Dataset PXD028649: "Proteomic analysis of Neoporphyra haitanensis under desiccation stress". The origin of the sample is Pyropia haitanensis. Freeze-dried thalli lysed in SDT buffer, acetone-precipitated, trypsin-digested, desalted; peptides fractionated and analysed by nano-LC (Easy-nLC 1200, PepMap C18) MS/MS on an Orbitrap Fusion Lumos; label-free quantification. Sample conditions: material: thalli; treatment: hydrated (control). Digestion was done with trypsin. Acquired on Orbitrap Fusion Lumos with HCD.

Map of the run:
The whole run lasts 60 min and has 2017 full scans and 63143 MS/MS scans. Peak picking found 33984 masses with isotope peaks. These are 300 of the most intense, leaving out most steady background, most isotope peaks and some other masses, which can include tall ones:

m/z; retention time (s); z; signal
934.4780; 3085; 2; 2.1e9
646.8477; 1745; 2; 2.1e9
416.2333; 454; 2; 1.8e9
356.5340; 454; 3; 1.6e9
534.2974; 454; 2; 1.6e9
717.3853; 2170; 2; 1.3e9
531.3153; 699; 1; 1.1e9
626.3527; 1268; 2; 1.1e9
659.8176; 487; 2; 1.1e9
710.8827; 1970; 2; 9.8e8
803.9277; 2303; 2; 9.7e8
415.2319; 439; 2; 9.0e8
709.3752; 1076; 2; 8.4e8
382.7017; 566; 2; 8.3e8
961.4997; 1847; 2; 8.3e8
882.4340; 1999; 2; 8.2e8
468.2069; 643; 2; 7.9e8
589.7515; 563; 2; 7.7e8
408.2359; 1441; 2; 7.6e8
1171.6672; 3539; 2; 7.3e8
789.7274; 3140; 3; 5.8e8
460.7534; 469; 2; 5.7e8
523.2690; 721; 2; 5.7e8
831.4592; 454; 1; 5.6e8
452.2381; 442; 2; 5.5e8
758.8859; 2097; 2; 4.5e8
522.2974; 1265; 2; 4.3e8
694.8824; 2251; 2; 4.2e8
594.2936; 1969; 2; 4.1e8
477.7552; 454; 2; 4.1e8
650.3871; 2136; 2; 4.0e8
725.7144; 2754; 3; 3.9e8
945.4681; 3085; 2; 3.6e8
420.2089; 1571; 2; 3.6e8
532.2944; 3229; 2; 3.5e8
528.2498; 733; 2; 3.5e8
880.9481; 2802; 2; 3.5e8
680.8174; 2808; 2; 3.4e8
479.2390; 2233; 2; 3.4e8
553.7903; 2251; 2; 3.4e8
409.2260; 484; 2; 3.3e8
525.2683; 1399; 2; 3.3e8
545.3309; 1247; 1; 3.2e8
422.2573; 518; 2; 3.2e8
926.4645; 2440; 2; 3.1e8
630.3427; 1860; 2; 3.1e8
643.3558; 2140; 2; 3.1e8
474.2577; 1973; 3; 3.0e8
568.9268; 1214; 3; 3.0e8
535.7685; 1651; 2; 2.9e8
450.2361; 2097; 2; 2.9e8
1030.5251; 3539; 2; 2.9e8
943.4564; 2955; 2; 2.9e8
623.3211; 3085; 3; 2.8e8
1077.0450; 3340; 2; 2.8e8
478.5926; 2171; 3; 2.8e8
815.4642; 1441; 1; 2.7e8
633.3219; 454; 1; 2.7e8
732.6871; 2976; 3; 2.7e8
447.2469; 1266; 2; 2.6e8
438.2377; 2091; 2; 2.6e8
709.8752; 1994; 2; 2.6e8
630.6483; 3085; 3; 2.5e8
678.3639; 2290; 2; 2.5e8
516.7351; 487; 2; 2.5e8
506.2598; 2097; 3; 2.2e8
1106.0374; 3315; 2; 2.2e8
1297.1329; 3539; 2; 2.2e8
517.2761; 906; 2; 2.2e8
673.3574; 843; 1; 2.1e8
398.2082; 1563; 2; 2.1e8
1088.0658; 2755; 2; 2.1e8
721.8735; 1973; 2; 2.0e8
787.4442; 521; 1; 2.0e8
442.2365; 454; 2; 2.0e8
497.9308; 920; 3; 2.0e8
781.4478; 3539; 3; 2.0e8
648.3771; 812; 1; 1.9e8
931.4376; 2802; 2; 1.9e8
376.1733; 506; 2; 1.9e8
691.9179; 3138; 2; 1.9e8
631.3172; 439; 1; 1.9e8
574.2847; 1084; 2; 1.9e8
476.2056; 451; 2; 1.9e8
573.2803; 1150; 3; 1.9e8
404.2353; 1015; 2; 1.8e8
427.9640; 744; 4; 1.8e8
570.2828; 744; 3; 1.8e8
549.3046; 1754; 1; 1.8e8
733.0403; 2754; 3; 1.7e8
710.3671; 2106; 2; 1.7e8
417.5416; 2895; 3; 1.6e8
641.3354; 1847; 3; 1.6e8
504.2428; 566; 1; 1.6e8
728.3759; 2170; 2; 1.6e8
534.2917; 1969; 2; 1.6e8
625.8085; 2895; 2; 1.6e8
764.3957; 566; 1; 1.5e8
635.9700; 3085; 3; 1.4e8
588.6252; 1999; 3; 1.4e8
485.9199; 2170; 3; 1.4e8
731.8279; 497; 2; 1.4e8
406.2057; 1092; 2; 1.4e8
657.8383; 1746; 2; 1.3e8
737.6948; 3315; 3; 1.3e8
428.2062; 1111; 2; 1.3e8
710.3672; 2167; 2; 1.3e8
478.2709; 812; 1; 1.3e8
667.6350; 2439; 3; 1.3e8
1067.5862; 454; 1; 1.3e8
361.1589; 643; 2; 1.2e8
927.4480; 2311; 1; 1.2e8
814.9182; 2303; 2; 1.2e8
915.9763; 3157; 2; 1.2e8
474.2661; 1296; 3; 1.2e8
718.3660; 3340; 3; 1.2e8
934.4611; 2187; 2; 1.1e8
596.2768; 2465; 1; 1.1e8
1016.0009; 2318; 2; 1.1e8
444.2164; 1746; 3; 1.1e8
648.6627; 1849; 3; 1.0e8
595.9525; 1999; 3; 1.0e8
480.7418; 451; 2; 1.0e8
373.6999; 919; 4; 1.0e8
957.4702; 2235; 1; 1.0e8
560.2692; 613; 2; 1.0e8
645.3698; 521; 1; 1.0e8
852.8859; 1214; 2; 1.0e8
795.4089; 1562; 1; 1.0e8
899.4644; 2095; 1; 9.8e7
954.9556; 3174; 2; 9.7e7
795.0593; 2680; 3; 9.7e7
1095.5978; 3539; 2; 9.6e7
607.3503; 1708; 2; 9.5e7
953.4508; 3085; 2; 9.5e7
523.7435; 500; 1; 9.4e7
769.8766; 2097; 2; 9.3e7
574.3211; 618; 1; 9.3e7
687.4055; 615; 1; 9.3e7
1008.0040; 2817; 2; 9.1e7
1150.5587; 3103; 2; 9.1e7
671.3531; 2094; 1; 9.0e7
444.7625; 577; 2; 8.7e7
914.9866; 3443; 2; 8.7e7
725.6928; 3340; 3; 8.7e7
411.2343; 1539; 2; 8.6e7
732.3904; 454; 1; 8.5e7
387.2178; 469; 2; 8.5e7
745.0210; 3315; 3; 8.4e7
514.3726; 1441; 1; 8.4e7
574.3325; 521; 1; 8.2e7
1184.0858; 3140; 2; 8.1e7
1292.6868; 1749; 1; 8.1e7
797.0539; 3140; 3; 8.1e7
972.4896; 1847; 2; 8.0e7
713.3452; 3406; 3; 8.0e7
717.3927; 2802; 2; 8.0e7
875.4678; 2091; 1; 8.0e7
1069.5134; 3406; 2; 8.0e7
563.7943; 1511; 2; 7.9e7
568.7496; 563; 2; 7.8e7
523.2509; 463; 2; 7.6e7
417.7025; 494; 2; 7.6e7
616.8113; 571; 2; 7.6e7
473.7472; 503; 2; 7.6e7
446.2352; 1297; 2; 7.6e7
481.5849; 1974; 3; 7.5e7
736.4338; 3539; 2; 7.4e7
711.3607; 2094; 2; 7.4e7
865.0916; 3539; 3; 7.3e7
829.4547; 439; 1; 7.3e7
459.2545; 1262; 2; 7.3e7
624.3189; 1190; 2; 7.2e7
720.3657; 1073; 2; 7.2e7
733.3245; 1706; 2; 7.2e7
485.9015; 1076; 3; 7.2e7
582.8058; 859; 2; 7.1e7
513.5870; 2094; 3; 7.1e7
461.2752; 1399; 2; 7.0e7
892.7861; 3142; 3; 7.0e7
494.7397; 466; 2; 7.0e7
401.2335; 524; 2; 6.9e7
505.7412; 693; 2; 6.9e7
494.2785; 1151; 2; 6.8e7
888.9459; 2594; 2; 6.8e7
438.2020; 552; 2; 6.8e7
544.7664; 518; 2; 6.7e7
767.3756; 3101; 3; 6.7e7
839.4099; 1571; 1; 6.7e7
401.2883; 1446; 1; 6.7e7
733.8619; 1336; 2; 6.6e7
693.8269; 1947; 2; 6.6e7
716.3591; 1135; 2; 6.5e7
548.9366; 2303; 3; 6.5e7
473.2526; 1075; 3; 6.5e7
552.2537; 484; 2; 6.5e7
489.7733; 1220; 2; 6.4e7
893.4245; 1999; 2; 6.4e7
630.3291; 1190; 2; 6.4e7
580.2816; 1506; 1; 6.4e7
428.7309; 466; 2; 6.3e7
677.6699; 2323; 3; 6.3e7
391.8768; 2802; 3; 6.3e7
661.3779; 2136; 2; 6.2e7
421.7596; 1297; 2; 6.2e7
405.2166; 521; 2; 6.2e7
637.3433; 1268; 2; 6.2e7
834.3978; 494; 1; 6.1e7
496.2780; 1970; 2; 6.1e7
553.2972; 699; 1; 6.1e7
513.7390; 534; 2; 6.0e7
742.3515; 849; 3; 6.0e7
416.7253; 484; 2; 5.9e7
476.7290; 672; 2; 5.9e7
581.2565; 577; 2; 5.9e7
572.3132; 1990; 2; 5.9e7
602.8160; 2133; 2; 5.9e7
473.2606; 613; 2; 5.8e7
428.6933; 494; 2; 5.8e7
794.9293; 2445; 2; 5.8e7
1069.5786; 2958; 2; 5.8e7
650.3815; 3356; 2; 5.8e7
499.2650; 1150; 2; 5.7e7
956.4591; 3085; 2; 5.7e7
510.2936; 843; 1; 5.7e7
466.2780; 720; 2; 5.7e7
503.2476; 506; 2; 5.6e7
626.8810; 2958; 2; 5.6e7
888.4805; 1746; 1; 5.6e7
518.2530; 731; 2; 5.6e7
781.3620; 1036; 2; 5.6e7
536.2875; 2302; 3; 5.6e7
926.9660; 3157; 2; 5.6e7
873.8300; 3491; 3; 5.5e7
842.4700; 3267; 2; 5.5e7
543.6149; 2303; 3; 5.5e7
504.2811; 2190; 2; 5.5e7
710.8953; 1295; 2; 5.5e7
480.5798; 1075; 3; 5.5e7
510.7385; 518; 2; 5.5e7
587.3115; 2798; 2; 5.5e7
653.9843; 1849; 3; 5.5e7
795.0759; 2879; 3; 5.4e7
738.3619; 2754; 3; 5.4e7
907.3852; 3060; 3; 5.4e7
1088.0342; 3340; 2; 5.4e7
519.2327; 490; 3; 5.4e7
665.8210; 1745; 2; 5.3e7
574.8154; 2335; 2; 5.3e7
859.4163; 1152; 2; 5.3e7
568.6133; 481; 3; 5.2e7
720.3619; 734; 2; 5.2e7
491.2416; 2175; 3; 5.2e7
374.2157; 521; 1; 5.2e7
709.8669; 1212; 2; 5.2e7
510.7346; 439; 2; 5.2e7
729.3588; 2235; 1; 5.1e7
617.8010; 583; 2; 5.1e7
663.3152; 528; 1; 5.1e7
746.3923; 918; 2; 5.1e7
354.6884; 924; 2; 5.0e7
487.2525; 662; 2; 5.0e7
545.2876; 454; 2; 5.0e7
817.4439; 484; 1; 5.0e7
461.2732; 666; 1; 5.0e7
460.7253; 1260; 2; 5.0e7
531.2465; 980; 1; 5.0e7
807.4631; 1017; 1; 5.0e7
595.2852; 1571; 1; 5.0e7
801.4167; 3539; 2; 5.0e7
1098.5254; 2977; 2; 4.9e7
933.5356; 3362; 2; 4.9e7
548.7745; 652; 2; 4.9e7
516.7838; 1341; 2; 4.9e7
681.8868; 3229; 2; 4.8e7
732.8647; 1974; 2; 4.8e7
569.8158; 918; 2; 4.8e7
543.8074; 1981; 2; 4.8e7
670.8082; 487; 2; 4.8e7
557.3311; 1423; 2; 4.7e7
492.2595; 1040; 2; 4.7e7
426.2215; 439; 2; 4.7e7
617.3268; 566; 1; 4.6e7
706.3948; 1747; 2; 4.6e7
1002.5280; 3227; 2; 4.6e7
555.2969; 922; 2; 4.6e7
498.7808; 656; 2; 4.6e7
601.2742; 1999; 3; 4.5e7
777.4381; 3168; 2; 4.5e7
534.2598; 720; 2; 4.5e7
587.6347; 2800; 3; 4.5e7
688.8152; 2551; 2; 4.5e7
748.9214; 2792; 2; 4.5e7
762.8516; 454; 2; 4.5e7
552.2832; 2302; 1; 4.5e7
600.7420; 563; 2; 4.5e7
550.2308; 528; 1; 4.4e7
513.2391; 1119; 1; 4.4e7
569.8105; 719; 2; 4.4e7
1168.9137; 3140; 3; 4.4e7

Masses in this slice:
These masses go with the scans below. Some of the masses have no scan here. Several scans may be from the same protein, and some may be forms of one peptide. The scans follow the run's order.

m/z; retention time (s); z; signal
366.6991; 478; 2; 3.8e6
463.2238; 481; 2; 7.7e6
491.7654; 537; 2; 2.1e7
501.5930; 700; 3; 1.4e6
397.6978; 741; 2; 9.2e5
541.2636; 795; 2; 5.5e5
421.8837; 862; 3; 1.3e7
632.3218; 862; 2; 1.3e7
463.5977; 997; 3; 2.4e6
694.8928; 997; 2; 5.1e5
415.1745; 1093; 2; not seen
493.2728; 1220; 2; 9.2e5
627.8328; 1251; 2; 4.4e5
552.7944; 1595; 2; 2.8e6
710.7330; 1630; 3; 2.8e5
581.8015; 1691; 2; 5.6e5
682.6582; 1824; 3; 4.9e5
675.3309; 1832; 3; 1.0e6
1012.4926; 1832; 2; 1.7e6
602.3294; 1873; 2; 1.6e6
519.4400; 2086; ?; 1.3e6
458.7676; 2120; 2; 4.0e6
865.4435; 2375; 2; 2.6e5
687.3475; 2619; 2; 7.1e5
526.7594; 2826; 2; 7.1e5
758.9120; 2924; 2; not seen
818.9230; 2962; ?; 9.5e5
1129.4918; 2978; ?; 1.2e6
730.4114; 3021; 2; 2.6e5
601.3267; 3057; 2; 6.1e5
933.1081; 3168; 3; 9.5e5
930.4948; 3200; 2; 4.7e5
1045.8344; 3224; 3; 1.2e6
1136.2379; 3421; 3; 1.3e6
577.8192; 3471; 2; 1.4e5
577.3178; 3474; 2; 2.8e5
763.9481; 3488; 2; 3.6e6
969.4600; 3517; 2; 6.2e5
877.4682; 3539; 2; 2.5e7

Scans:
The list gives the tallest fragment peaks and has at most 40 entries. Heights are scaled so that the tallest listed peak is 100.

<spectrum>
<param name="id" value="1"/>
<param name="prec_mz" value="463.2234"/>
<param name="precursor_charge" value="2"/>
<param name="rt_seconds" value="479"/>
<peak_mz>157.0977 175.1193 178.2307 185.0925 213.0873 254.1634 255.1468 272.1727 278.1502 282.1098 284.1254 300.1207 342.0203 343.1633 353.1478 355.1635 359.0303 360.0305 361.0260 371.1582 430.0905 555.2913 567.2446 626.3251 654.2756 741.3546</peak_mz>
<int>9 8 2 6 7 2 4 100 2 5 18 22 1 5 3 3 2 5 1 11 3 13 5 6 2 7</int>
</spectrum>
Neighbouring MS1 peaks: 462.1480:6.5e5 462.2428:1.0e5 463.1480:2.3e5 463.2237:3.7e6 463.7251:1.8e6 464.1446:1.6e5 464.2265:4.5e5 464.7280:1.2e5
Identified fragments:
175.1193	y1 +R
272.1727	y2 +P
555.2913	y5 +PAD
278.1502	y5++
626.3251	y6 +A
741.3546	y7 +D
185.0925	b2 +SP
300.1207	b3 +D
371.1582	b4 +A
654.2756	b7 +PAD
254.1634	y2-H2O
255.1468	y2-NH3
282.1098	b3-H2O
353.1478	b4-H2O
157.0977	a2
343.1633	a4
213.0873	int PD
284.1254	int PDA
355.1635	int DAPA
567.2446	int PDAPAD
Best candidate: SPDAPADPR (firm, 99%)
Protein: Uncharacterized protein (I4F81_012767, A0ACC3CJX2, Pyropia yezoensis)

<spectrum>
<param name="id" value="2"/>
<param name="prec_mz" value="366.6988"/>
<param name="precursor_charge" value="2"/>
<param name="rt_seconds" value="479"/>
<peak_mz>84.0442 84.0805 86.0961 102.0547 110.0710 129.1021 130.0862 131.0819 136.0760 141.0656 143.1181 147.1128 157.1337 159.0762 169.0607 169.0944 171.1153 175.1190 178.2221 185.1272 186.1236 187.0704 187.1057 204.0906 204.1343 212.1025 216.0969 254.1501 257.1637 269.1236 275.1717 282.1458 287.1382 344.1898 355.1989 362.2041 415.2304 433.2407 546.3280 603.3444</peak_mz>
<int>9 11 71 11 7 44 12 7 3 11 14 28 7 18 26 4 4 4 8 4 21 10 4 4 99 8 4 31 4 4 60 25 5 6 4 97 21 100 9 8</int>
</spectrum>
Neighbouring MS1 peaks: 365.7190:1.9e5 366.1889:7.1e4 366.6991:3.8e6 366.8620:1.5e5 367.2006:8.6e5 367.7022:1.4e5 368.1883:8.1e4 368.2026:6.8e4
Identified fragments:
147.1128	y1 +K
204.1343	y2 +G
275.1717	y3 +A
362.2041	y4 +S
433.2407	y5 +A
546.3280	y6 +L
603.3444	y7 +G
187.0704	b2 +EG
129.1021	y1-H2O
130.0862	y1-NH3
186.1236	y2-H2O
187.1057	y2-NH3
344.1898	y4-H2O
415.2304	y5-H2O
169.0607	b2-H2O
282.1458	b3-H2O
102.0547	a1
159.0762	a2
157.1337	int LA-CO
185.1272	int LA
216.0969	int SAG
84.0442	imm E-H2O
84.0805	imm K-NH3
86.0961	imm L/I
Best candidate: EGLASAGK (firm, 99%)
Protein: Uncharacterized protein (I4F81_007853, A0ACC3C546, Pyropia yezoensis)

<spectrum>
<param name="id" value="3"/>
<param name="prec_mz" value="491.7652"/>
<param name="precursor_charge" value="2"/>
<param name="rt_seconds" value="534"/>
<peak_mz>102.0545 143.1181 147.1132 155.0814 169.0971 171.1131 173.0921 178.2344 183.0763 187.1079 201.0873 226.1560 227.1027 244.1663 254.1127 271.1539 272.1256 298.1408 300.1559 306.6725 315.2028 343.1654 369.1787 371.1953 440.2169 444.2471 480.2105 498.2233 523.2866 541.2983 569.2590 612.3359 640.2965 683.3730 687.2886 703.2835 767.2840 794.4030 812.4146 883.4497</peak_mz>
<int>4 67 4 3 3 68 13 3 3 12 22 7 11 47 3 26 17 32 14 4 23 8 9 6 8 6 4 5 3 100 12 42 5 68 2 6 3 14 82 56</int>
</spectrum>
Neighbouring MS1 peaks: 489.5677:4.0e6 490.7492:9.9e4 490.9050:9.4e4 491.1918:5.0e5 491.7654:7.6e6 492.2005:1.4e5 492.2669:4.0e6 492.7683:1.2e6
Identified fragments:
187.1079	y2 +PA
683.3730	y8
300.1559	b3 +LDA
371.1953	b4 +A
541.2983	b6 +LG
612.3359	b7 +A
169.0971	y2-H2O
523.2866	b6-H2O
Best candidate: LDAALGASPPA (good, 95%)
Protein: Uncharacterized protein (I4F81_011636, A0ACC3CGD7, Pyropia yezoensis)

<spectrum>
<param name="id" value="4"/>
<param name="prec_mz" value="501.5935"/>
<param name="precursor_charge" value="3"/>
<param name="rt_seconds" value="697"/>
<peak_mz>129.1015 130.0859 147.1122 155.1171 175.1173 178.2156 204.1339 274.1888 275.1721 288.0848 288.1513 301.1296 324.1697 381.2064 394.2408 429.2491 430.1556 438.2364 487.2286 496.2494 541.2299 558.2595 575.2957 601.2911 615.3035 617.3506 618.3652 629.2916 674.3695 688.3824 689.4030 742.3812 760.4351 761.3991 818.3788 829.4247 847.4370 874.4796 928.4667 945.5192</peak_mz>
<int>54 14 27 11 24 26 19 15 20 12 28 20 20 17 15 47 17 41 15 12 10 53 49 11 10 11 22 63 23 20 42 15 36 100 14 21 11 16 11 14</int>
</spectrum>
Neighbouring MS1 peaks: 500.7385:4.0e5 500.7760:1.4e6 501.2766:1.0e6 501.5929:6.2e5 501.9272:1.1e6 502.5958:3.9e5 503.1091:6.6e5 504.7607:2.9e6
Identified fragments:
147.1122	y1 +K
204.1339	y2 +G
275.1721	y3 +A
438.2364	y4 +Y
575.2957	y5 +H
288.1513	y5++
674.3695	y6 +V
761.3991	y7 +S
381.2064	y7++
874.4796	y8 +I
945.5192	y9 +A
558.2595	b6
629.2916	b7 +A
742.3812	b8 +I
928.4667	b10 +SV
129.1015	y1-H2O
130.0859	y1-NH3
541.2299	b6-NH3
288.0848	int DGD
301.1296	int HY
324.1697	int SVH
487.2286	int SVHY
Best candidate: KAADGDAISVHYAGK (firm, 99%)
Protein: Uncharacterized protein (I4F81_009048, A0ACC3C9Q3, Pyropia yezoensis)

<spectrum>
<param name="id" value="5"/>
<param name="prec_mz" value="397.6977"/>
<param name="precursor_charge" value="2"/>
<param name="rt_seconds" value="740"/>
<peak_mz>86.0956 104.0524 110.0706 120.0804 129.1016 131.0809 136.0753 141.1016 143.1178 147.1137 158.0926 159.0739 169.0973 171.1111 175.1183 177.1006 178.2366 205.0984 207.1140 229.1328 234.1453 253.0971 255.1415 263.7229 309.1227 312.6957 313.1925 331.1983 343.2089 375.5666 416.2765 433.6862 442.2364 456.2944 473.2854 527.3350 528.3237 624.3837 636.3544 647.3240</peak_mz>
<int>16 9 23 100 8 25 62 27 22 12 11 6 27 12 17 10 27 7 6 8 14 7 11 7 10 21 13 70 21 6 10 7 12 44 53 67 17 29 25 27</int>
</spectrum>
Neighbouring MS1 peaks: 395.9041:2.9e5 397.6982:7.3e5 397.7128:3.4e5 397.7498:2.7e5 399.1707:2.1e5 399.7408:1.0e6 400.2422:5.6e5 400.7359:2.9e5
Identified fragments:
147.1137	y1 +K
234.1453	y2 +S
331.1983	y3 +P
647.3240	y6 +GMQ
205.0984	b2 +FG
129.1016	y1-H2O
313.1925	y3-H2O
442.2364	y4-NH3
177.1006	a2
104.0524	imm M
120.0804	imm F
Best candidate: FGMQPSK (good, 95%)
Protein: Uncharacterized protein (I4F81_004999, A0ACC3BWU2, Pyropia yezoensis)

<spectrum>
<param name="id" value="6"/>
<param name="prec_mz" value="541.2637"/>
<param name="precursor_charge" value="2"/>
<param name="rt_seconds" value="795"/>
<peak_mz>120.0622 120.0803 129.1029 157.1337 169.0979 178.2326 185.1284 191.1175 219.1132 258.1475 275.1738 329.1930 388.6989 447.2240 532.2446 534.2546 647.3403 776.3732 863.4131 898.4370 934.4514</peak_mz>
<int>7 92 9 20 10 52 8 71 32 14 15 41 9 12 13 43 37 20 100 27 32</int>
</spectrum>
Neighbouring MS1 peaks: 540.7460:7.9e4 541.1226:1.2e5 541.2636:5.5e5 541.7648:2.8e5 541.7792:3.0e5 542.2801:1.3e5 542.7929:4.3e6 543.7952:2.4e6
Identified fragments:
275.1738	y2 +QK
447.2240	y4 +GD
534.2546	y5 +S
647.3403	y6 +L
776.3732	y7 +E
388.6989	y7++
863.4131	y8 +S
934.4514	y9 +A
219.1132	b2 +FA
129.1029	y1-H2O
258.1475	y2-NH3
191.1175	a2
120.0803	imm F
Best candidate: FASELSGDQK (firm, 99%)
Protein: Uncharacterized protein (I4F81_005996, A0ACC3C007, Pyropia yezoensis)

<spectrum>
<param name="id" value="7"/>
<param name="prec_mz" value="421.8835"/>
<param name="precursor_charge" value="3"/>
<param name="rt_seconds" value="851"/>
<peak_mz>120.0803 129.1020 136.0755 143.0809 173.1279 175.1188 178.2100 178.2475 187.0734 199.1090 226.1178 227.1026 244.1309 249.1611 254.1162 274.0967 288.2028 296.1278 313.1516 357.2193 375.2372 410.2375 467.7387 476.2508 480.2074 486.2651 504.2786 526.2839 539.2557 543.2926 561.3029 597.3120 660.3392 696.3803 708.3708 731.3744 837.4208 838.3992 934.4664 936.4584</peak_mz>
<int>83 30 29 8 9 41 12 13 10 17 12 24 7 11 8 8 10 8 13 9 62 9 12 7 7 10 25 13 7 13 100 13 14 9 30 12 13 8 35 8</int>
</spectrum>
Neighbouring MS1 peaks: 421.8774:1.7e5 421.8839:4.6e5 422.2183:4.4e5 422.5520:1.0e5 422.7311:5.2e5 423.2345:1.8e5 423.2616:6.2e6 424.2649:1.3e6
Identified fragments:
175.1188	y1 +R
288.2028	y2 +I
375.2372	y3 +S
504.2786	y4 +E
561.3029	y5 +G
708.3708	y6 +F
837.4208	y7 +E
934.4664	y8 +P
467.7387	y8++
357.2193	y3-H2O
486.2651	y4-H2O
244.1309	y4-NH3++
543.2926	y5-H2O
313.1516	b3-NH3
539.2557	b5-NH3
480.2074	b9-NH3++
187.0734	int GE
199.1090	int PE-CO
227.1026	int PE
120.0803	imm F
Best candidate: NSKPEFGESIR (firm, 99%)
Protein: ATP synthase subunit alpha, chloroplastic (atpA, M9PQN6, Pyropia haitanensis)

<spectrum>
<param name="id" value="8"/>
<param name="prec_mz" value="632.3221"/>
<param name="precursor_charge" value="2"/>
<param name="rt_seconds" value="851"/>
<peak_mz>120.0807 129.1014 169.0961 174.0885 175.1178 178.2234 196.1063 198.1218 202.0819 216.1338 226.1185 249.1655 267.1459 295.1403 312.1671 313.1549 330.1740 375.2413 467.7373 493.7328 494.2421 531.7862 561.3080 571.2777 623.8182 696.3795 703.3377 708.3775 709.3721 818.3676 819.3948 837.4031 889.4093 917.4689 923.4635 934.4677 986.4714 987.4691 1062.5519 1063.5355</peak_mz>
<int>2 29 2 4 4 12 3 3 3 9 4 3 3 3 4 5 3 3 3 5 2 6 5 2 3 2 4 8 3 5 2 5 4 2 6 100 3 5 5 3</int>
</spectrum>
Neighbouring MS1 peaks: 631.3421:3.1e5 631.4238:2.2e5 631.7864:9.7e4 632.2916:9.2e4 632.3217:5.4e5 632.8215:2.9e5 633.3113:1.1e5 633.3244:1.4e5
The same neutral mass as scan 7, at another charge and at about the same time. Shared peaks include scan 7's y1, y3, y5, y6, y7, y8 and y8++.
Identified fragments:
175.1178	y1 +R
375.2413	y3 +SI
561.3080	y5 +GE
708.3775	y6 +F
837.4031	y7 +E
934.4677	y8 +P
467.7373	y8++
1062.5519	y9 +K
531.7862	y9++
202.0819	b2 +NS
330.1740	b3 +K
703.3377	b6 +PEF
889.4093	b8 +GE
819.3948	y7-H2O
312.1671	b3-H2O
313.1549	b3-NH3
174.0885	a2
623.8182	p-NH3++
216.1338	int SK
120.0807	imm F
Best candidate: NSKPEFGESIR (firm, 99%)
Protein: ATP synthase subunit alpha, chloroplastic (atpA, M9PQN6, Pyropia haitanensis)

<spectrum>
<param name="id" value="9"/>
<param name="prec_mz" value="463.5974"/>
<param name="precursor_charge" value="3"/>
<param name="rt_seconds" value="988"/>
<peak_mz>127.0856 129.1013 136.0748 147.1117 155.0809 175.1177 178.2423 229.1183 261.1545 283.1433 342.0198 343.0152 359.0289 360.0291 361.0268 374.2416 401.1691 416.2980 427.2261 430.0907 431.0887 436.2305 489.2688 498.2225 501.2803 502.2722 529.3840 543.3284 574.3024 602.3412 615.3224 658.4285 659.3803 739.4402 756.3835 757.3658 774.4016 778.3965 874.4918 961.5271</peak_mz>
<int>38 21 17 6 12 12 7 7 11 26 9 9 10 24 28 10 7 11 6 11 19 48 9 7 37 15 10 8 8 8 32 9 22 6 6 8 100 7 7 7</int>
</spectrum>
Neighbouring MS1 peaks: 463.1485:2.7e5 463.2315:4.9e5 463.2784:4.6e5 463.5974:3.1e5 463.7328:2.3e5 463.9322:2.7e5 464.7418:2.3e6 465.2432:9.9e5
Identified fragments:
175.1177	y1 +R
416.2980	y3 +LK
529.3840	y4 +L
658.4285	y5 +E
874.4918	y7 +SE
961.5271	y8 +S
574.3024	y10++ +DA
Best candidate: KLDASSEELLKR (good, 90%)
Protein: ATP synthase subunit alpha, chloroplastic (atpA, M9PQN6, Pyropia haitanensis)

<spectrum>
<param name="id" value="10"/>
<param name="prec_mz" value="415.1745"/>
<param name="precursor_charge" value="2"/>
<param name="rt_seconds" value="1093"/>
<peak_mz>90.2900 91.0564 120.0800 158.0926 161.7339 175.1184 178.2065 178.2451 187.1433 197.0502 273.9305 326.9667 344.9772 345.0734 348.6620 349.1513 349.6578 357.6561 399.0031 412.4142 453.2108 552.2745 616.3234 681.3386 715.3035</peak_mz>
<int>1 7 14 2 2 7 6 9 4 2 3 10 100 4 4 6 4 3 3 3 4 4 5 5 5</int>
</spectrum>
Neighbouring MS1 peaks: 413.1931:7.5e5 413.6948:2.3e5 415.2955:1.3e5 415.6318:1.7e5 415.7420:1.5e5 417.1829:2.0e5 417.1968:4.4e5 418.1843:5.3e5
Identified fragments: no assignments
Best candidate: unassigned

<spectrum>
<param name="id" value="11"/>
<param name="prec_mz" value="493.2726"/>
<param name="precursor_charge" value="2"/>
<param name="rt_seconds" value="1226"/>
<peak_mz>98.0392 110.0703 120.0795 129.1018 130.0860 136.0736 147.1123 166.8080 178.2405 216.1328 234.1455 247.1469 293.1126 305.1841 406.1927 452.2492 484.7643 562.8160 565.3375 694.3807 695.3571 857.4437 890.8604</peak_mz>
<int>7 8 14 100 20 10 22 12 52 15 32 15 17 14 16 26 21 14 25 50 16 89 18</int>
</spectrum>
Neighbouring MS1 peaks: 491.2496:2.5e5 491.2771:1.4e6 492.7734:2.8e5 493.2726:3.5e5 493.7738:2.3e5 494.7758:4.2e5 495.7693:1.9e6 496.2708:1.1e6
Identified fragments:
147.1123	y1 +K
234.1455	y2 +S
305.1841	y3 +A
452.2492	y4 +F
565.3375	y5 +L
694.3807	y6 +E
857.4437	y7 +Y
129.1018	y1-H2O
130.0860	y1-NH3
216.1328	y2-H2O
484.7643	p-NH3++
293.1126	int YE
120.0795	imm F
136.0736	imm Y
Best candidate: KYELFASK (firm, 99%)
Protein: Uncharacterized protein (I4F81_004999, A0ACC3BWU2, Pyropia yezoensis)

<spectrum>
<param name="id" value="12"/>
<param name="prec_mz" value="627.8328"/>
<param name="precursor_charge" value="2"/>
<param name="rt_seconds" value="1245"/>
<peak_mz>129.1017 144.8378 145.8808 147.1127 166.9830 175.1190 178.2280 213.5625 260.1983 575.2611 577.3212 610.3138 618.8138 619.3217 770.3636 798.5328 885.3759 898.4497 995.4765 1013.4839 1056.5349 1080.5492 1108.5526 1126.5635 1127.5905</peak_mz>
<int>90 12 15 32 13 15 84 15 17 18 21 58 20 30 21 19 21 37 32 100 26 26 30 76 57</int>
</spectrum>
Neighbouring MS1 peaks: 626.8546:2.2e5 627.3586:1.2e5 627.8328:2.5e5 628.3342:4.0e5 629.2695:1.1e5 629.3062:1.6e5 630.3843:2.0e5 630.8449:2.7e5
Identified fragments:
147.1127	y1 +K
260.1983	y2 +L
898.4497	y8
1013.4839	y9 +D
1126.5635	y10 +L
995.4765	b9
1108.5526	b10 +L
129.1017	y1-H2O
619.3217	p-NH3++
Best candidate: KLDASSEELLK with a sodium ion in place of a proton (+21.982 Da); the site is not settled (good, 90%)
Protein: ATP synthase subunit alpha, chloroplastic (atpA, M9PQN6, Pyropia haitanensis)

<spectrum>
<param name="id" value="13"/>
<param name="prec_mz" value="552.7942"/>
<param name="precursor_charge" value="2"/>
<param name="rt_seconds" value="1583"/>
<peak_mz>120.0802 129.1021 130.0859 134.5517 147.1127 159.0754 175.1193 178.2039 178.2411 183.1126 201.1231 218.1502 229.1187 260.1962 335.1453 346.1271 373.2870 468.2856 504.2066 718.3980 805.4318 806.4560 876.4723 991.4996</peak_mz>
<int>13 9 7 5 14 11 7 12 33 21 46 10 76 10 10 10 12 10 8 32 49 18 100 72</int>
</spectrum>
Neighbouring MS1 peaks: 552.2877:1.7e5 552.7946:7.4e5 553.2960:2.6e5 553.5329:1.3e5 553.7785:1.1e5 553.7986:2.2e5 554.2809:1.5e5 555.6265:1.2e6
Identified fragments:
147.1127	y1 +K
260.1962	y2 +L
373.2870	y3 +L
718.3980	y6 +SEE
805.4318	y7 +S
876.4723	y8 +A
991.4996	y9 +D
229.1187	b2 +LD
129.1021	y1-H2O
130.0859	y1-NH3
201.1231	a2
159.0754	int AS
346.1271	int SEE
Best candidate: LDASSEELLK (firm, 99%)
Protein: ATP synthase subunit alpha, chloroplastic (atpA, M9PQN6, Pyropia haitanensis)

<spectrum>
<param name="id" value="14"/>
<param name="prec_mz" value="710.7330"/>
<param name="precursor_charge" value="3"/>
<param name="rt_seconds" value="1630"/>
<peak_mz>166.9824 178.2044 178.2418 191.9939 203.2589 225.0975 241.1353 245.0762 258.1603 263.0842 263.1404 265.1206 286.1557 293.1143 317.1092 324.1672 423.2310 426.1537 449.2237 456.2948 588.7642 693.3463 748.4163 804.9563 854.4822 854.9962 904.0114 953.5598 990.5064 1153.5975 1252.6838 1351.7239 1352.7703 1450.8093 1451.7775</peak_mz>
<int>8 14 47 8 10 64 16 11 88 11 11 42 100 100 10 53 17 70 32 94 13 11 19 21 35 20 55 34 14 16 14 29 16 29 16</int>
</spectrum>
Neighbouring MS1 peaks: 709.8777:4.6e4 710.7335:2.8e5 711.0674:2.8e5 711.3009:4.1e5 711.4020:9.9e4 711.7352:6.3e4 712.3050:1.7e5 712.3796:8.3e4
Identified fragments:
456.2948	y4
1252.6838	y11
748.4163	y14++ +AAT
804.9563	y15++ +I
854.4822	y16++ +V
904.0114	y17++ +V
953.5598	y18++ +V
225.0975	b2 +SH
324.1672	b3 +V
423.2310	b4 +V
Best candidate: SHVVVIAATNRPNSIDPALR (good, 90%)
Protein: Uncharacterized protein (I4F81_004999, A0ACC3BWU2, Pyropia yezoensis)

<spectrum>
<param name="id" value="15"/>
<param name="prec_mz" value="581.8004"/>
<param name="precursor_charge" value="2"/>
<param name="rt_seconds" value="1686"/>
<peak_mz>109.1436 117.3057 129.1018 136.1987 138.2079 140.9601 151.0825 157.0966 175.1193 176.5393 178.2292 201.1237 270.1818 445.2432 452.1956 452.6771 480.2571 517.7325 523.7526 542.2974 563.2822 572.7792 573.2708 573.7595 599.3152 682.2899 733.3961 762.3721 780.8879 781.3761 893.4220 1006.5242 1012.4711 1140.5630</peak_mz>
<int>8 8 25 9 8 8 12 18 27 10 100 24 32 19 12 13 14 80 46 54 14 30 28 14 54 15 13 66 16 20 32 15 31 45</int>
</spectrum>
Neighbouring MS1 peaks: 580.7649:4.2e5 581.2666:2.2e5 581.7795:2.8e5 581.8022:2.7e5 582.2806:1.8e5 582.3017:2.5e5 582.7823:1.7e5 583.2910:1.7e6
Identified fragments:
445.2432	y5
542.2974	y6 +P
599.3152	y7 +G
762.3721	y8 +Y
893.4220	y9 +M
157.0966	b2 +GV
270.1818	b3 +L
129.1018	a2
Best candidate: GVLMYGPPGSGK (firm, 99%)
Protein: Uncharacterized protein (I4F81_004999, A0ACC3BWU2, Pyropia yezoensis)

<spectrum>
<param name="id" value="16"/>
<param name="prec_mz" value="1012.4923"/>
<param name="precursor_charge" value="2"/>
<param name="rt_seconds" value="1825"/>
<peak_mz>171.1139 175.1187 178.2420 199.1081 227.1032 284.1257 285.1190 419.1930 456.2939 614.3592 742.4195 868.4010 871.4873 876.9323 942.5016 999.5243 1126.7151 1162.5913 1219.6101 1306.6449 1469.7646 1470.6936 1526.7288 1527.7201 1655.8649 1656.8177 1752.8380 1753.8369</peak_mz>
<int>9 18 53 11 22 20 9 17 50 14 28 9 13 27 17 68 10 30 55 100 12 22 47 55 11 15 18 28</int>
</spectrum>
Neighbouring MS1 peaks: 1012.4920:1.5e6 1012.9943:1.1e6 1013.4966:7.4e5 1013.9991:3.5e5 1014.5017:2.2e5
Identified fragments:
175.1187	y1 +R
456.2939	y4 +PAL
614.3592	y6 +GT
742.4195	y7 +Q
942.5016	y9 +AE
999.5243	y10 +G
1162.5913	y11 +Y
1219.6101	y12 +G
1306.6449	y13 +S
1526.7288	y15 +GY
1752.8380	y17 +PE
171.1139	b2 +LG
868.4010	y17-NH3++
199.1081	int TP
227.1032	int PE
284.1257	int PEG
1527.7201	y15 M+1
1753.8369	y17 M+1
Best candidate: LGTPEGYSGYGAEQGTPALR (firm, 99%)
Protein: Uncharacterized protein (I4F81_006830, A0ACC3C2U9, Pyropia yezoensis)

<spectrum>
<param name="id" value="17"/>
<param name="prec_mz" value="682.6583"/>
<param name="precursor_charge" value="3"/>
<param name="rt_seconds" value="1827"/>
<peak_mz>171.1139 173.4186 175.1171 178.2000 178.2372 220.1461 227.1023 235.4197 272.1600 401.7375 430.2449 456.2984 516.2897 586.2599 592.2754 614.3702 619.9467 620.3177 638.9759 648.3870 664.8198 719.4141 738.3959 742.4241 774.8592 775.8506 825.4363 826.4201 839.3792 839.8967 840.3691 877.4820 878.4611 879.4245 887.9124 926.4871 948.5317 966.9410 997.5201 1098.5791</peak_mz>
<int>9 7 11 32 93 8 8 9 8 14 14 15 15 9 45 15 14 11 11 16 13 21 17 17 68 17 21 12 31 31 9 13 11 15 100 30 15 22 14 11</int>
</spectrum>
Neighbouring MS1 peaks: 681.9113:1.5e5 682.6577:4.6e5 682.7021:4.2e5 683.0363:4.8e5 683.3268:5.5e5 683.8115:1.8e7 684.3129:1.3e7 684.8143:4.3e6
Relative to scan 16, the neutral mass is about 21.98 Da heavier. The peaks in common include scan 16's b2, y1, y4, y6 and y7.
Identified fragments:
175.1171	y1 +R
456.2984	y4 +PAL
614.3702	y6 +GT
742.4241	y7 +Q
664.8198	y13++
774.8592	y15++ +GY
839.3792	y16++ +E
887.9124	y17++ +P
592.2754	y17+++
966.9410	y19++ +GT
171.1139	b2 +LG
272.1600	b3 +T
Best candidate: LGTPEGYSGYGAEQGTPALR + a sodium ion in place of a proton (+21.982 Da) (site open) (good, 90%)
Protein: Uncharacterized protein (I4F81_006830, A0ACC3C2U9, Pyropia yezoensis)

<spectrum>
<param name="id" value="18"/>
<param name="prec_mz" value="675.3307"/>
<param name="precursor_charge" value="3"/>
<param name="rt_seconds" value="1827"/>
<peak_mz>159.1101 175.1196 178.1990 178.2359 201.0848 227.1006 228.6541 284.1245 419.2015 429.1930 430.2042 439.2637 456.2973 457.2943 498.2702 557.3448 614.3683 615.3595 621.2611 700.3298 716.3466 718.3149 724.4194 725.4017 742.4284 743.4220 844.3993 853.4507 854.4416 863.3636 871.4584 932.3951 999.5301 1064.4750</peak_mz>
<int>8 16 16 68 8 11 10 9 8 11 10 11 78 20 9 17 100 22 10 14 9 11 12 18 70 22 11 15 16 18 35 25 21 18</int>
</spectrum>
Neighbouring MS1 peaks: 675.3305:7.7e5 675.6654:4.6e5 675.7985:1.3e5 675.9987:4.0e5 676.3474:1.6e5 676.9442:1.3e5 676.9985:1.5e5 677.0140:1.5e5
Same neutral mass as scan 16, in a different charge state and at about the same time. Recurring here: scan 16's y1, y4, y6, y7 and y10.
Identified fragments:
175.1196	y1 +R
456.2973	y4 +PAL
228.6541	y4++
557.3448	y5 +T
614.3683	y6 +G
742.4284	y7 +Q
999.5301	y10 +GAE
724.4194	y7-H2O
725.4017	y7-NH3
854.4416	y8-NH3
700.3298	b7-H2O
844.3993	b9-H2O
1064.4750	b11-H2O
284.1245	int PEG
Best candidate: LGTPEGYSGYGAEQGTPALR (good, 90%)
Protein: Uncharacterized protein (I4F81_006830, A0ACC3C2U9, Pyropia yezoensis)

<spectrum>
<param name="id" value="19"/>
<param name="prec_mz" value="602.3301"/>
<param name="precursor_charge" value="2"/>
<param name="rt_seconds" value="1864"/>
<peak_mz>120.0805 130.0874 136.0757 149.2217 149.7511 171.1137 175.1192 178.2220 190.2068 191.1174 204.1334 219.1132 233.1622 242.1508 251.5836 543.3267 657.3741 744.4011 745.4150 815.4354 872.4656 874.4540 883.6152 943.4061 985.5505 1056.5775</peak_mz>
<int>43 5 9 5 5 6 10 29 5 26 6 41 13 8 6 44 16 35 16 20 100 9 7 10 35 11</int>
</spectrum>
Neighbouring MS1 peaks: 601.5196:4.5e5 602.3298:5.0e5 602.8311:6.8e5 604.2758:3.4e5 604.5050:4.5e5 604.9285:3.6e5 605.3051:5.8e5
Identified fragments:
175.1192	y1 +R
543.3267	y5
657.3741	y6 +N
744.4011	y7 +S
815.4354	y8 +A
872.4656	y9 +G
985.5505	y10 +L
1056.5775	y11 +A
219.1132	b2 +FA
191.1174	a2
171.1137	int LG
242.1508	int ALG
120.0805	imm F
Best candidate: FALGASNPSALR (firm, 99%)
Protein: Uncharacterized protein (I4F81_004999, A0ACC3BWU2, Pyropia yezoensis)

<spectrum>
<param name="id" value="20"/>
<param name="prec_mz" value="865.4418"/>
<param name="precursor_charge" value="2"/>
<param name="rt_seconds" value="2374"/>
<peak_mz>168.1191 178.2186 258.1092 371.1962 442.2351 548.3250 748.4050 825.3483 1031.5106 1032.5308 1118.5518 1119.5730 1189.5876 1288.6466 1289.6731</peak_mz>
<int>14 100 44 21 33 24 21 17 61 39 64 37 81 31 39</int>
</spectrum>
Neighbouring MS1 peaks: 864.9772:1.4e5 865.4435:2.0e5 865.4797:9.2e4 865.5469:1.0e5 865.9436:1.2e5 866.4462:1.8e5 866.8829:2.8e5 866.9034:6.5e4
Identified fragments:
548.3250	y4
748.4050	y6 +AE
1031.5106	y9 +PAD
1118.5518	y10 +S
1189.5876	y11 +A
1288.6466	y12 +V
258.1092	b3 +ADA
371.1962	b4 +L
442.2351	b5 +A
Best candidate: ADALAVASPADAEPLYR (firm, 99%)
Protein: Uncharacterized protein (I4F81_011646, A0ACC3CGU7, Pyropia yezoensis)

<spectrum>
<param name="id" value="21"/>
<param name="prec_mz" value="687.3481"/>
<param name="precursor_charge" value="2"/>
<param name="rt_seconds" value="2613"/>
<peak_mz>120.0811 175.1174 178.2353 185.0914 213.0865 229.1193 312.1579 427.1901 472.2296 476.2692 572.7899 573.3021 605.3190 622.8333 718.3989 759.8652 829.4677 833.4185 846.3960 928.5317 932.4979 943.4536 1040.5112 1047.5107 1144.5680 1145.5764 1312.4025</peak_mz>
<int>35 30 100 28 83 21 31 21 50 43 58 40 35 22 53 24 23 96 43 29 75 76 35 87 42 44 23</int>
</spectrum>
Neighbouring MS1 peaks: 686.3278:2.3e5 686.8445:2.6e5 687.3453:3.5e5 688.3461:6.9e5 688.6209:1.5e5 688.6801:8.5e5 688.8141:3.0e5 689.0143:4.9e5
Identified fragments:
175.1174	y1 +R
476.2692	y4 +MVA
605.3190	y5 +E
718.3989	y6 +L
833.4185	y7 +D
932.4979	y8 +V
1047.5107	y9 +D
1144.5680	y10 +P
572.7899	y10++
229.1193	b2 +LD
185.0914	int DP-CO
213.0865	int DP
312.1579	int PDV
1145.5764	y10 M+1
Best candidate: LDPDVDLEMVAR selected as M+1 (firm, 99%)
Protein: Uncharacterized protein (I4F81_004999, A0ACC3BWU2, Pyropia yezoensis)

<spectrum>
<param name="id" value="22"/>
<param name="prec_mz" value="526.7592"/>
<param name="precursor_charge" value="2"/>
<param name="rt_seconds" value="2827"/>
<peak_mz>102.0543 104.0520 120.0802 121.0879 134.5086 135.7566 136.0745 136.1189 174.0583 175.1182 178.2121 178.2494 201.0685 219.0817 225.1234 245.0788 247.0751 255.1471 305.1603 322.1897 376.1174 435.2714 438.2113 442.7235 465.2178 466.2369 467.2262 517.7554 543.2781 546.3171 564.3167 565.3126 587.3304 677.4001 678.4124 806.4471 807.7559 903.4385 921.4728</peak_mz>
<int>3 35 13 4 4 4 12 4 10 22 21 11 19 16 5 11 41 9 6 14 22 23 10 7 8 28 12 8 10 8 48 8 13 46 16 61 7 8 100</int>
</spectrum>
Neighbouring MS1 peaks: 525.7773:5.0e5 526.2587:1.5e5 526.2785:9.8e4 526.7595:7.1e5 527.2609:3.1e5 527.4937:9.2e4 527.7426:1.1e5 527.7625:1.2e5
Identified fragments:
175.1182	y1 +R
322.1897	y2 +F
435.2714	y3 +L
564.3167	y4 +E
677.4001	y5 +L
806.4471	y6 +E
921.4728	y7 +D
247.0751	b2 +MD
376.1174	b3 +E
305.1603	y2-NH3
219.0817	a2
517.7554	p-H2O++
245.0788	int DE
102.0543	imm E
104.0520	imm M
120.0802	imm F
Best candidate: MDELELFR (firm, 99%)
Protein: Uncharacterized protein (I4F81_004999, A0ACC3BWU2, Pyropia yezoensis)

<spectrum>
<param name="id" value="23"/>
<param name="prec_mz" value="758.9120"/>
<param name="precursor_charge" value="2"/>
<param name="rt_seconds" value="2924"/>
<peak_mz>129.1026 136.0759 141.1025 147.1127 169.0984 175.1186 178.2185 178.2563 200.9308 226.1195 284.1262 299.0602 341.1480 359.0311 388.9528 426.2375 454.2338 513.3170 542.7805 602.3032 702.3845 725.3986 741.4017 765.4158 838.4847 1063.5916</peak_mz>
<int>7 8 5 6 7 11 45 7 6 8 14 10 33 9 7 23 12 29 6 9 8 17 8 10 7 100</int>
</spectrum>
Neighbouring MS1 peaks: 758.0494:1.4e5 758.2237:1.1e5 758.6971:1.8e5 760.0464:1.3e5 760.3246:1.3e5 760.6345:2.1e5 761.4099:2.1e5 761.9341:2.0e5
Identified fragments:
175.1186	y1 +R
513.3170	y5
725.3986	y7 +PD
838.4847	y8 +L
1063.5916	y10 +PQ
169.0984	b2 +PA
284.1262	b3 +D
341.1480	b4 +G
454.2338	b5 +I
141.1025	a2
426.2375	a5
226.1195	int PQ
Best candidate: PADGIPQLPDGPLAR (firm, 99%)
Protein: Uncharacterized protein (I4F81_012767, A0ACC3CJX2, Pyropia yezoensis)

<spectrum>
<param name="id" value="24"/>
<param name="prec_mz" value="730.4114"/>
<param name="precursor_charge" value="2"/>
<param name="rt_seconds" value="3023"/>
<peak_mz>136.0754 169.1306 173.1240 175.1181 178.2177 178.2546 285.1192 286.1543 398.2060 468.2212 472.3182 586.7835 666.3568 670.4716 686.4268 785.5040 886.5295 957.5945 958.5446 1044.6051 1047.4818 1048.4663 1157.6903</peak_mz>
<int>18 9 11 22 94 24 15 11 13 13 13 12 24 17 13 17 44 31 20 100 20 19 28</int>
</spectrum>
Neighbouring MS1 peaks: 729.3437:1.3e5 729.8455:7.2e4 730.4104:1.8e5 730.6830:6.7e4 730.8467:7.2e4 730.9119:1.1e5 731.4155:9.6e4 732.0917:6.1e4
Identified fragments:
175.1181	y1 +R
472.3182	y4 +LAL
670.4716	y6 +VV
886.5295	y8 +TD
1044.6051	y10 +SA
1157.6903	y11 +L
285.1192	b4-H2O
398.2060	b5-H2O
Best candidate: GASSLSATDVVLALR (good, 90%)
Protein: Uncharacterized protein (I4F81_008545, A0ACC3C729, Pyropia yezoensis)

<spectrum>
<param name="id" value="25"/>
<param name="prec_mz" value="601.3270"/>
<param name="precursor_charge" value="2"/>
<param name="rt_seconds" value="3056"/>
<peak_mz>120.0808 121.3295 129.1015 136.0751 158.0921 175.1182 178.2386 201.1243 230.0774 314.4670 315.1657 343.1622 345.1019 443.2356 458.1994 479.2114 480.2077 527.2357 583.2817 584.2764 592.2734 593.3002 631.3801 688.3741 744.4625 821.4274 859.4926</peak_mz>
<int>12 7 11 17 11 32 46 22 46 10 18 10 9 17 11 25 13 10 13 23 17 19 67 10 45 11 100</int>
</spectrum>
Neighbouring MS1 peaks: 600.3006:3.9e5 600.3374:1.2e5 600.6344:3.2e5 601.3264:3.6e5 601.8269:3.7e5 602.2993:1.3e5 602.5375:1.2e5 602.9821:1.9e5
Identified fragments:
175.1182	y1 +R
631.3801	y5
744.4625	y6 +I
859.4926	y7 +D
230.0774	b3 +GGD
343.1622	b4 +L
158.0921	y1-NH3
315.1657	a4
Best candidate: GGDLDITELIR (good, 95%)
Protein: Uncharacterized protein (I4F81_002399, A0ACC3BPX8, Pyropia yezoensis)

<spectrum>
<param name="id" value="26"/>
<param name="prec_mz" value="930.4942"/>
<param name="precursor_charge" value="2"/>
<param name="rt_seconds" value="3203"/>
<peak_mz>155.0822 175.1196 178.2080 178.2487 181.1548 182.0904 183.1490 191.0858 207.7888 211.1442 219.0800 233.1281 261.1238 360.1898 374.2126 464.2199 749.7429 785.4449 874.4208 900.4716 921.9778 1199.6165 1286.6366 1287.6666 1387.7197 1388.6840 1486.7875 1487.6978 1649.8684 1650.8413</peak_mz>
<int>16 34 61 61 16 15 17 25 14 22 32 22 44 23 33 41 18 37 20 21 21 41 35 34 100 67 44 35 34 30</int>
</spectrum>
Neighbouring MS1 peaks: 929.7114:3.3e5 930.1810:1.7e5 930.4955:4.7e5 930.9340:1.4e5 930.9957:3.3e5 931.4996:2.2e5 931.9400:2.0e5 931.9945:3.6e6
Identified fragments:
175.1196	y1 +R
785.4449	y7
900.4716	y8 +D
1199.6165	y11 +GEL
1286.6366	y12 +S
1387.7197	y13 +T
1486.7875	y14 +V
1649.8684	y15 +Y
211.1442	b2 +IP
374.2126	b3 +Y
183.1490	a2
921.9778	p-NH3++
233.1281	int PY-CO
261.1238	int PY
360.1898	int PYV
Best candidate: IPYVTSGELDELTPLGR (firm, 99%)
Protein: Uncharacterized protein (I4F81_001696, A0ACC3BND2, Pyropia yezoensis)

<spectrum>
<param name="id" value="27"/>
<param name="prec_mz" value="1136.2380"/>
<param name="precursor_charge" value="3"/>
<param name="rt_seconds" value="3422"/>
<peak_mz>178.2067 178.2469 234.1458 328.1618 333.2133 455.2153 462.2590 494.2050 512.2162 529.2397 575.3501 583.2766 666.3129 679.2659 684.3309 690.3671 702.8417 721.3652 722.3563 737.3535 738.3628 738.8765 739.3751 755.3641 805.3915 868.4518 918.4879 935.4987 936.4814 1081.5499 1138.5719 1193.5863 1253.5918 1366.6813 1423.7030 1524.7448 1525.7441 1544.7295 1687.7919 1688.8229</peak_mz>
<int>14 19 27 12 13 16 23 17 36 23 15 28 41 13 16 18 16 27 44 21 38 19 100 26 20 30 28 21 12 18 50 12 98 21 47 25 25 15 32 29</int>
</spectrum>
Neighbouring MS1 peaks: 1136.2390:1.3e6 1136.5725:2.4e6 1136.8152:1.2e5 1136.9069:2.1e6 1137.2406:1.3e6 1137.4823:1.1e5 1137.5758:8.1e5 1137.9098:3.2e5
Identified fragments:
234.1458	y2 +SK
333.2133	y3 +V
462.2590	y4 +E
575.3501	y5 +I
690.3671	y6 +D
805.3915	y7 +D
918.4879	y8 +L
1081.5499	y9 +Y
1138.5719	y10 +G
1253.5918	y11 +N(deam)
1366.6813	y12 +I
1423.7030	y13 +G
1524.7448	y14 +T
1687.7919	y15 +Y
328.1618	b3 +QAQ
529.2397	b5 +NS
739.3751	b7 +PI
935.4987	b9 +PV
1193.5863	b11 +EE
512.2162	b5-NH3
721.3652	b7-H2O
722.3563	b7-NH3
455.2153	int PVEE
583.2766	int PVEEQ
1525.7441	y14 M+1
Best candidate: QAQNSPIPVEEQTAIIYTGIN(deam)GYLDDIEVSK (firm, 99%)
Protein: ATP synthase subunit alpha, chloroplastic (atpA, M9PQN6, Pyropia haitanensis)

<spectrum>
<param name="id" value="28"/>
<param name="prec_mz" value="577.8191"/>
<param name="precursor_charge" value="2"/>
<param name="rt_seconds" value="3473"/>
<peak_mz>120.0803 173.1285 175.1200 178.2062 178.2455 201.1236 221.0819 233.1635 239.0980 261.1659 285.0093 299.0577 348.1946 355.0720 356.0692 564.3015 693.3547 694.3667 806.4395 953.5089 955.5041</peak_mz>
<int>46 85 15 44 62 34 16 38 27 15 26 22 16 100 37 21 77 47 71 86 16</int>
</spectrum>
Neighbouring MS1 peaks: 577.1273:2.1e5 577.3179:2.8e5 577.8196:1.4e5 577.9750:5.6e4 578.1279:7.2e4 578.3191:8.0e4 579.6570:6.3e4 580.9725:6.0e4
Identified fragments:
175.1200	y1 +R
693.3547	y5
806.4395	y6 +I
953.5089	y7 +F
201.1236	b2 +SL
348.1946	b3 +F
173.1285	a2
120.0803	imm F
Best candidate: SLFIEFLER selected as M+1 (firm, 99%)
Protein: Magnesium-protoporphyrin IX monomethyl ester [oxidative] cyclase (acsF, Q1XDK9, Pyropia yezoensis)

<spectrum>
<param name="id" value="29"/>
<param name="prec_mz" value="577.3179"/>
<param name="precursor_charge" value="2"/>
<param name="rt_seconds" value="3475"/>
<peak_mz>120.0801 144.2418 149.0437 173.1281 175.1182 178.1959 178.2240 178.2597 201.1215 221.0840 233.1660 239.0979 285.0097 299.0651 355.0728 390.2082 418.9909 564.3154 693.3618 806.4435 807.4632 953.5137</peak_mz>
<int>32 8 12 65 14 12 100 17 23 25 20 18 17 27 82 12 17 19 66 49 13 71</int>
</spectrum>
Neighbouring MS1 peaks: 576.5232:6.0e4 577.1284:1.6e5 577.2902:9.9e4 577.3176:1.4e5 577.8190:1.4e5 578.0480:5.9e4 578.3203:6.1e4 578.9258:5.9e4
Identified fragments:
175.1182	y1 +R
564.3154	y4 +FLE
693.3618	y5 +E
806.4435	y6 +I
953.5137	y7 +F
201.1215	b2 +SL
173.1281	a2
120.0801	imm F
Best candidate: SLFIEFLER (good, 95%)
Protein: Magnesium-protoporphyrin IX monomethyl ester [oxidative] cyclase (acsF, Q1XDK9, Pyropia yezoensis)

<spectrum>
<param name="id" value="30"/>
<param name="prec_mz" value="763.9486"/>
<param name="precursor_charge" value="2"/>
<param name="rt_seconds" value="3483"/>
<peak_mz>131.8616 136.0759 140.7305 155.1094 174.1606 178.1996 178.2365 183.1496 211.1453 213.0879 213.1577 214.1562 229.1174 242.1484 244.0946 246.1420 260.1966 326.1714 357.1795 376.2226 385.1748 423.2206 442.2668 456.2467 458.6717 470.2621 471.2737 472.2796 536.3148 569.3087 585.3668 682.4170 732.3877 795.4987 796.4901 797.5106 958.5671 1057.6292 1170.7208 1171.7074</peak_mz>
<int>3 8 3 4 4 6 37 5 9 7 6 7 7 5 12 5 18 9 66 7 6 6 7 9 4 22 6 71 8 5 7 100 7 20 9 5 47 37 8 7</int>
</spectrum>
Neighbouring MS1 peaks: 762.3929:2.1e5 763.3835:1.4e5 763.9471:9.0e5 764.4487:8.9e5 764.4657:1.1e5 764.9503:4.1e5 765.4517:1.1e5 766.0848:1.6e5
Identified fragments:
260.1966	y2 +LK
472.2796	y4 +PD
585.3668	y5 +L
682.4170	y6 +P
795.4987	y7 +I
958.5671	y8 +Y
1057.6292	y9 +V
1170.7208	y10 +L
229.1174	b2 +LD
357.1795	b3 +Q
470.2621	b4 +L
732.3877	b6 +VY
471.2737	y8-NH3++
442.2668	a4
183.1496	int IP-CO
211.1453	int IP
213.0879	int PD
214.1562	int QL-CO
242.1484	int QL
244.0946	int DQ
326.1714	int LPD
376.2226	int LVY
456.2467	int DQLV
136.0759	imm Y
Best candidate: LDQLVYIPLPDLK (firm, 99%)
Protein: Uncharacterized protein (I4F81_004999, A0ACC3BWU2, Pyropia yezoensis)

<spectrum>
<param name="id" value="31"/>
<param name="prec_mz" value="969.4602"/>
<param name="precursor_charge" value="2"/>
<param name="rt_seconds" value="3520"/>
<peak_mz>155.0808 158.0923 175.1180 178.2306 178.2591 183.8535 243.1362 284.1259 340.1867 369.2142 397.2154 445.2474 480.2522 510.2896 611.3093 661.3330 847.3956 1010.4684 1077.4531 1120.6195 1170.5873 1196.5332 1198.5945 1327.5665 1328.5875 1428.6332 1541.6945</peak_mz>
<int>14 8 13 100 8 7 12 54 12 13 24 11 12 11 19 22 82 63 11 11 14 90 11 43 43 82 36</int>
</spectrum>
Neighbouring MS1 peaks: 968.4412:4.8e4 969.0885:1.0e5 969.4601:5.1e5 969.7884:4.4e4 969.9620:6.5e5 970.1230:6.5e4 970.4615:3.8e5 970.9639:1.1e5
Identified fragments:
175.1180	y1 +R
445.2474	y4 +GNV
661.3330	y6 +SE
847.3956	y8 +GE
1196.5332	y10 +W(ox)F
1327.5665	y11 +M
1428.6332	y12 +T
1541.6945	y13 +L
155.0808	b2 +GP
284.1259	b3 +E
397.2154	b4 +L
510.2896	b5 +L
158.0923	y1-NH3
369.2142	a4
340.1867	int PEL
Best candidate: GPELLTMW(ox)FGESEGNVR (fair, 70%); else GPELLTM(ox)WFGESEGNVR (speculative, 30%)
Protein: Uncharacterized protein (I4F81_004999, A0ACC3BWU2, Pyropia yezoensis)

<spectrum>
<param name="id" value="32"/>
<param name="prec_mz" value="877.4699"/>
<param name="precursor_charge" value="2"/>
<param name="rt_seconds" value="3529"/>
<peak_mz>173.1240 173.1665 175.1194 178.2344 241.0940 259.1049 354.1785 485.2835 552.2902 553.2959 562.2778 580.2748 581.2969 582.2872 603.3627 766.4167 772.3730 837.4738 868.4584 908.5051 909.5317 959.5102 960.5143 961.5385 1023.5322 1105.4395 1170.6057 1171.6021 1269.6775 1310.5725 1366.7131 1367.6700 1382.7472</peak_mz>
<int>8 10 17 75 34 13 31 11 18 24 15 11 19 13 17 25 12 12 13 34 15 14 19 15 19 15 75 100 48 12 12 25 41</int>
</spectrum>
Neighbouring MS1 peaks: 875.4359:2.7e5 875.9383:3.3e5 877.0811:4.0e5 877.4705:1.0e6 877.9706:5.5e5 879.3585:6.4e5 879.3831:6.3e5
Identified fragments:
175.1194	y1 +R
603.3627	y5
766.4167	y6 +Y
837.4738	y7 +A
908.5051	y8 +A
1023.5322	y9 +D
1170.6057	y10 +F
1269.6775	y11 +V
1382.7472	y12 +I
259.1049	b3 +NGS
485.2835	b5 +II
241.0940	b3-H2O
354.1785	b4-H2O
868.4584	p-H2O++
1171.6021	y10 M+1
Best candidate: NGSIIVFDAAYAPFIR (firm, 99%)
Protein: Uncharacterized protein (I4F81_006830, A0ACC3C2U9, Pyropia yezoensis)

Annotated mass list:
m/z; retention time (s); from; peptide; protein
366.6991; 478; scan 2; EGLASAGK; Uncharacterized protein (A0ACC3C546)
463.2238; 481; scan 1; SPDAPADPR; Uncharacterized protein (A0ACC3CJX2)
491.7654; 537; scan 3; LDAALGASPPA; Uncharacterized protein (A0ACC3CGD7)
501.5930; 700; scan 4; KAADGDAISVHYAGK; Uncharacterized protein (A0ACC3C9Q3)
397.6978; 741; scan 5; FGMQPSK; Uncharacterized protein (A0ACC3BWU2)
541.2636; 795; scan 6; FASELSGDQK; Uncharacterized protein (A0ACC3C007)
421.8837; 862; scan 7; NSKPEFGESIR; atpA
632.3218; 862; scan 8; NSKPEFGESIR; atpA
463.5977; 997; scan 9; KLDASSEELLKR; atpA
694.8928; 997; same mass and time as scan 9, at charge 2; KLDASSEELLKR; atpA
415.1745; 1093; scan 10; unknown; -
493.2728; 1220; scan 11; KYELFASK; Uncharacterized protein (A0ACC3BWU2)
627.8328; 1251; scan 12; KLDASSEELLK, carrying a sodium ion in place of a proton (+21.982 Da) at an undetermined site; atpA
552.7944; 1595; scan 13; LDASSEELLK; atpA
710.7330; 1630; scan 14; SHVVVIAATNRPNSIDPALR; Uncharacterized protein (A0ACC3BWU2)
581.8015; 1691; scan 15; GVLMYGPPGSGK; Uncharacterized protein (A0ACC3BWU2)
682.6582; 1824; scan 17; LGTPEGYSGYGAEQGTPALR with a sodium ion in place of a proton (+21.982 Da); the site is not settled; Uncharacterized protein (A0ACC3C2U9)
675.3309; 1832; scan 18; LGTPEGYSGYGAEQGTPALR; Uncharacterized protein (A0ACC3C2U9)
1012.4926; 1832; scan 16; LGTPEGYSGYGAEQGTPALR; Uncharacterized protein (A0ACC3C2U9)
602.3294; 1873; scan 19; FALGASNPSALR; Uncharacterized protein (A0ACC3BWU2)
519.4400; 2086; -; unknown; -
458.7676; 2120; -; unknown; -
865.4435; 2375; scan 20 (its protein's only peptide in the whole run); ADALAVASPADAEPLYR; Uncharacterized protein (A0ACC3CGU7) (rests on one peptide)
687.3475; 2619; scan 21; LDPDVDLEMVAR selected as M+1; Uncharacterized protein (A0ACC3BWU2)
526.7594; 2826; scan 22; MDELELFR; Uncharacterized protein (A0ACC3BWU2)
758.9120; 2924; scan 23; PADGIPQLPDGPLAR; Uncharacterized protein (A0ACC3CJX2)
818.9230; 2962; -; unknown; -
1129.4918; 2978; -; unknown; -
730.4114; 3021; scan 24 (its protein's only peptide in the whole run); GASSLSATDVVLALR; Uncharacterized protein (A0ACC3C729) (rests on one peptide)
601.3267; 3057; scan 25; GGDLDITELIR; Uncharacterized protein (A0ACC3BPX8)
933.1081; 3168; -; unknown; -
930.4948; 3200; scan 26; IPYVTSGELDELTPLGR; Uncharacterized protein (A0ACC3BND2)
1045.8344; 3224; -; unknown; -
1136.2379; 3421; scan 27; QAQNSPIPVEEQTAIIYTGIN(deam)GYLDDIEVSK; atpA
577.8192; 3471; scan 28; SLFIEFLER selected as M+1; acsF
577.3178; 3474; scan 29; SLFIEFLER; acsF
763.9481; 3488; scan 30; LDQLVYIPLPDLK; Uncharacterized protein (A0ACC3BWU2)
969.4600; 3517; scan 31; GPELLTMW(ox)FGESEGNVR (site uncertain); Uncharacterized protein (A0ACC3BWU2)
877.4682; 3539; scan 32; NGSIIVFDAAYAPFIR; Uncharacterized protein (A0ACC3C2U9)

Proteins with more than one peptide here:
- Scans 1 and 23: 2 peptides of Uncharacterized protein (I4F81_012767, A0ACC3CJX2, Pyropia yezoensis). These scans cover residues 107-130 of its 320 residues.
- Scans 5, 11, 14, 15, 19, 21, 22, 30 and 31: 9 peptides of Uncharacterized protein (I4F81_004999, A0ACC3BWU2, Pyropia yezoensis). These scans cover residues 65-72, 258-269, 357-376, 408-419, 472-483, 524-530, 562-578, 657-669 and 794-801 of its 849 residues.
- Scans 7, 8, 9, 12, 13 and 27: 5 peptides of ATP synthase subunit alpha, chloroplastic (atpA, M9PQN6, Pyropia haitanensis). These scans cover residues 423-453, 467-477 and 481-492 of its 504 residues.
- Scans 16, 17, 18 and 32: 2 peptides of Uncharacterized protein (I4F81_006830, A0ACC3C2U9, Pyropia yezoensis). These scans cover residues 108-127 and 252-267 of its 454 residues.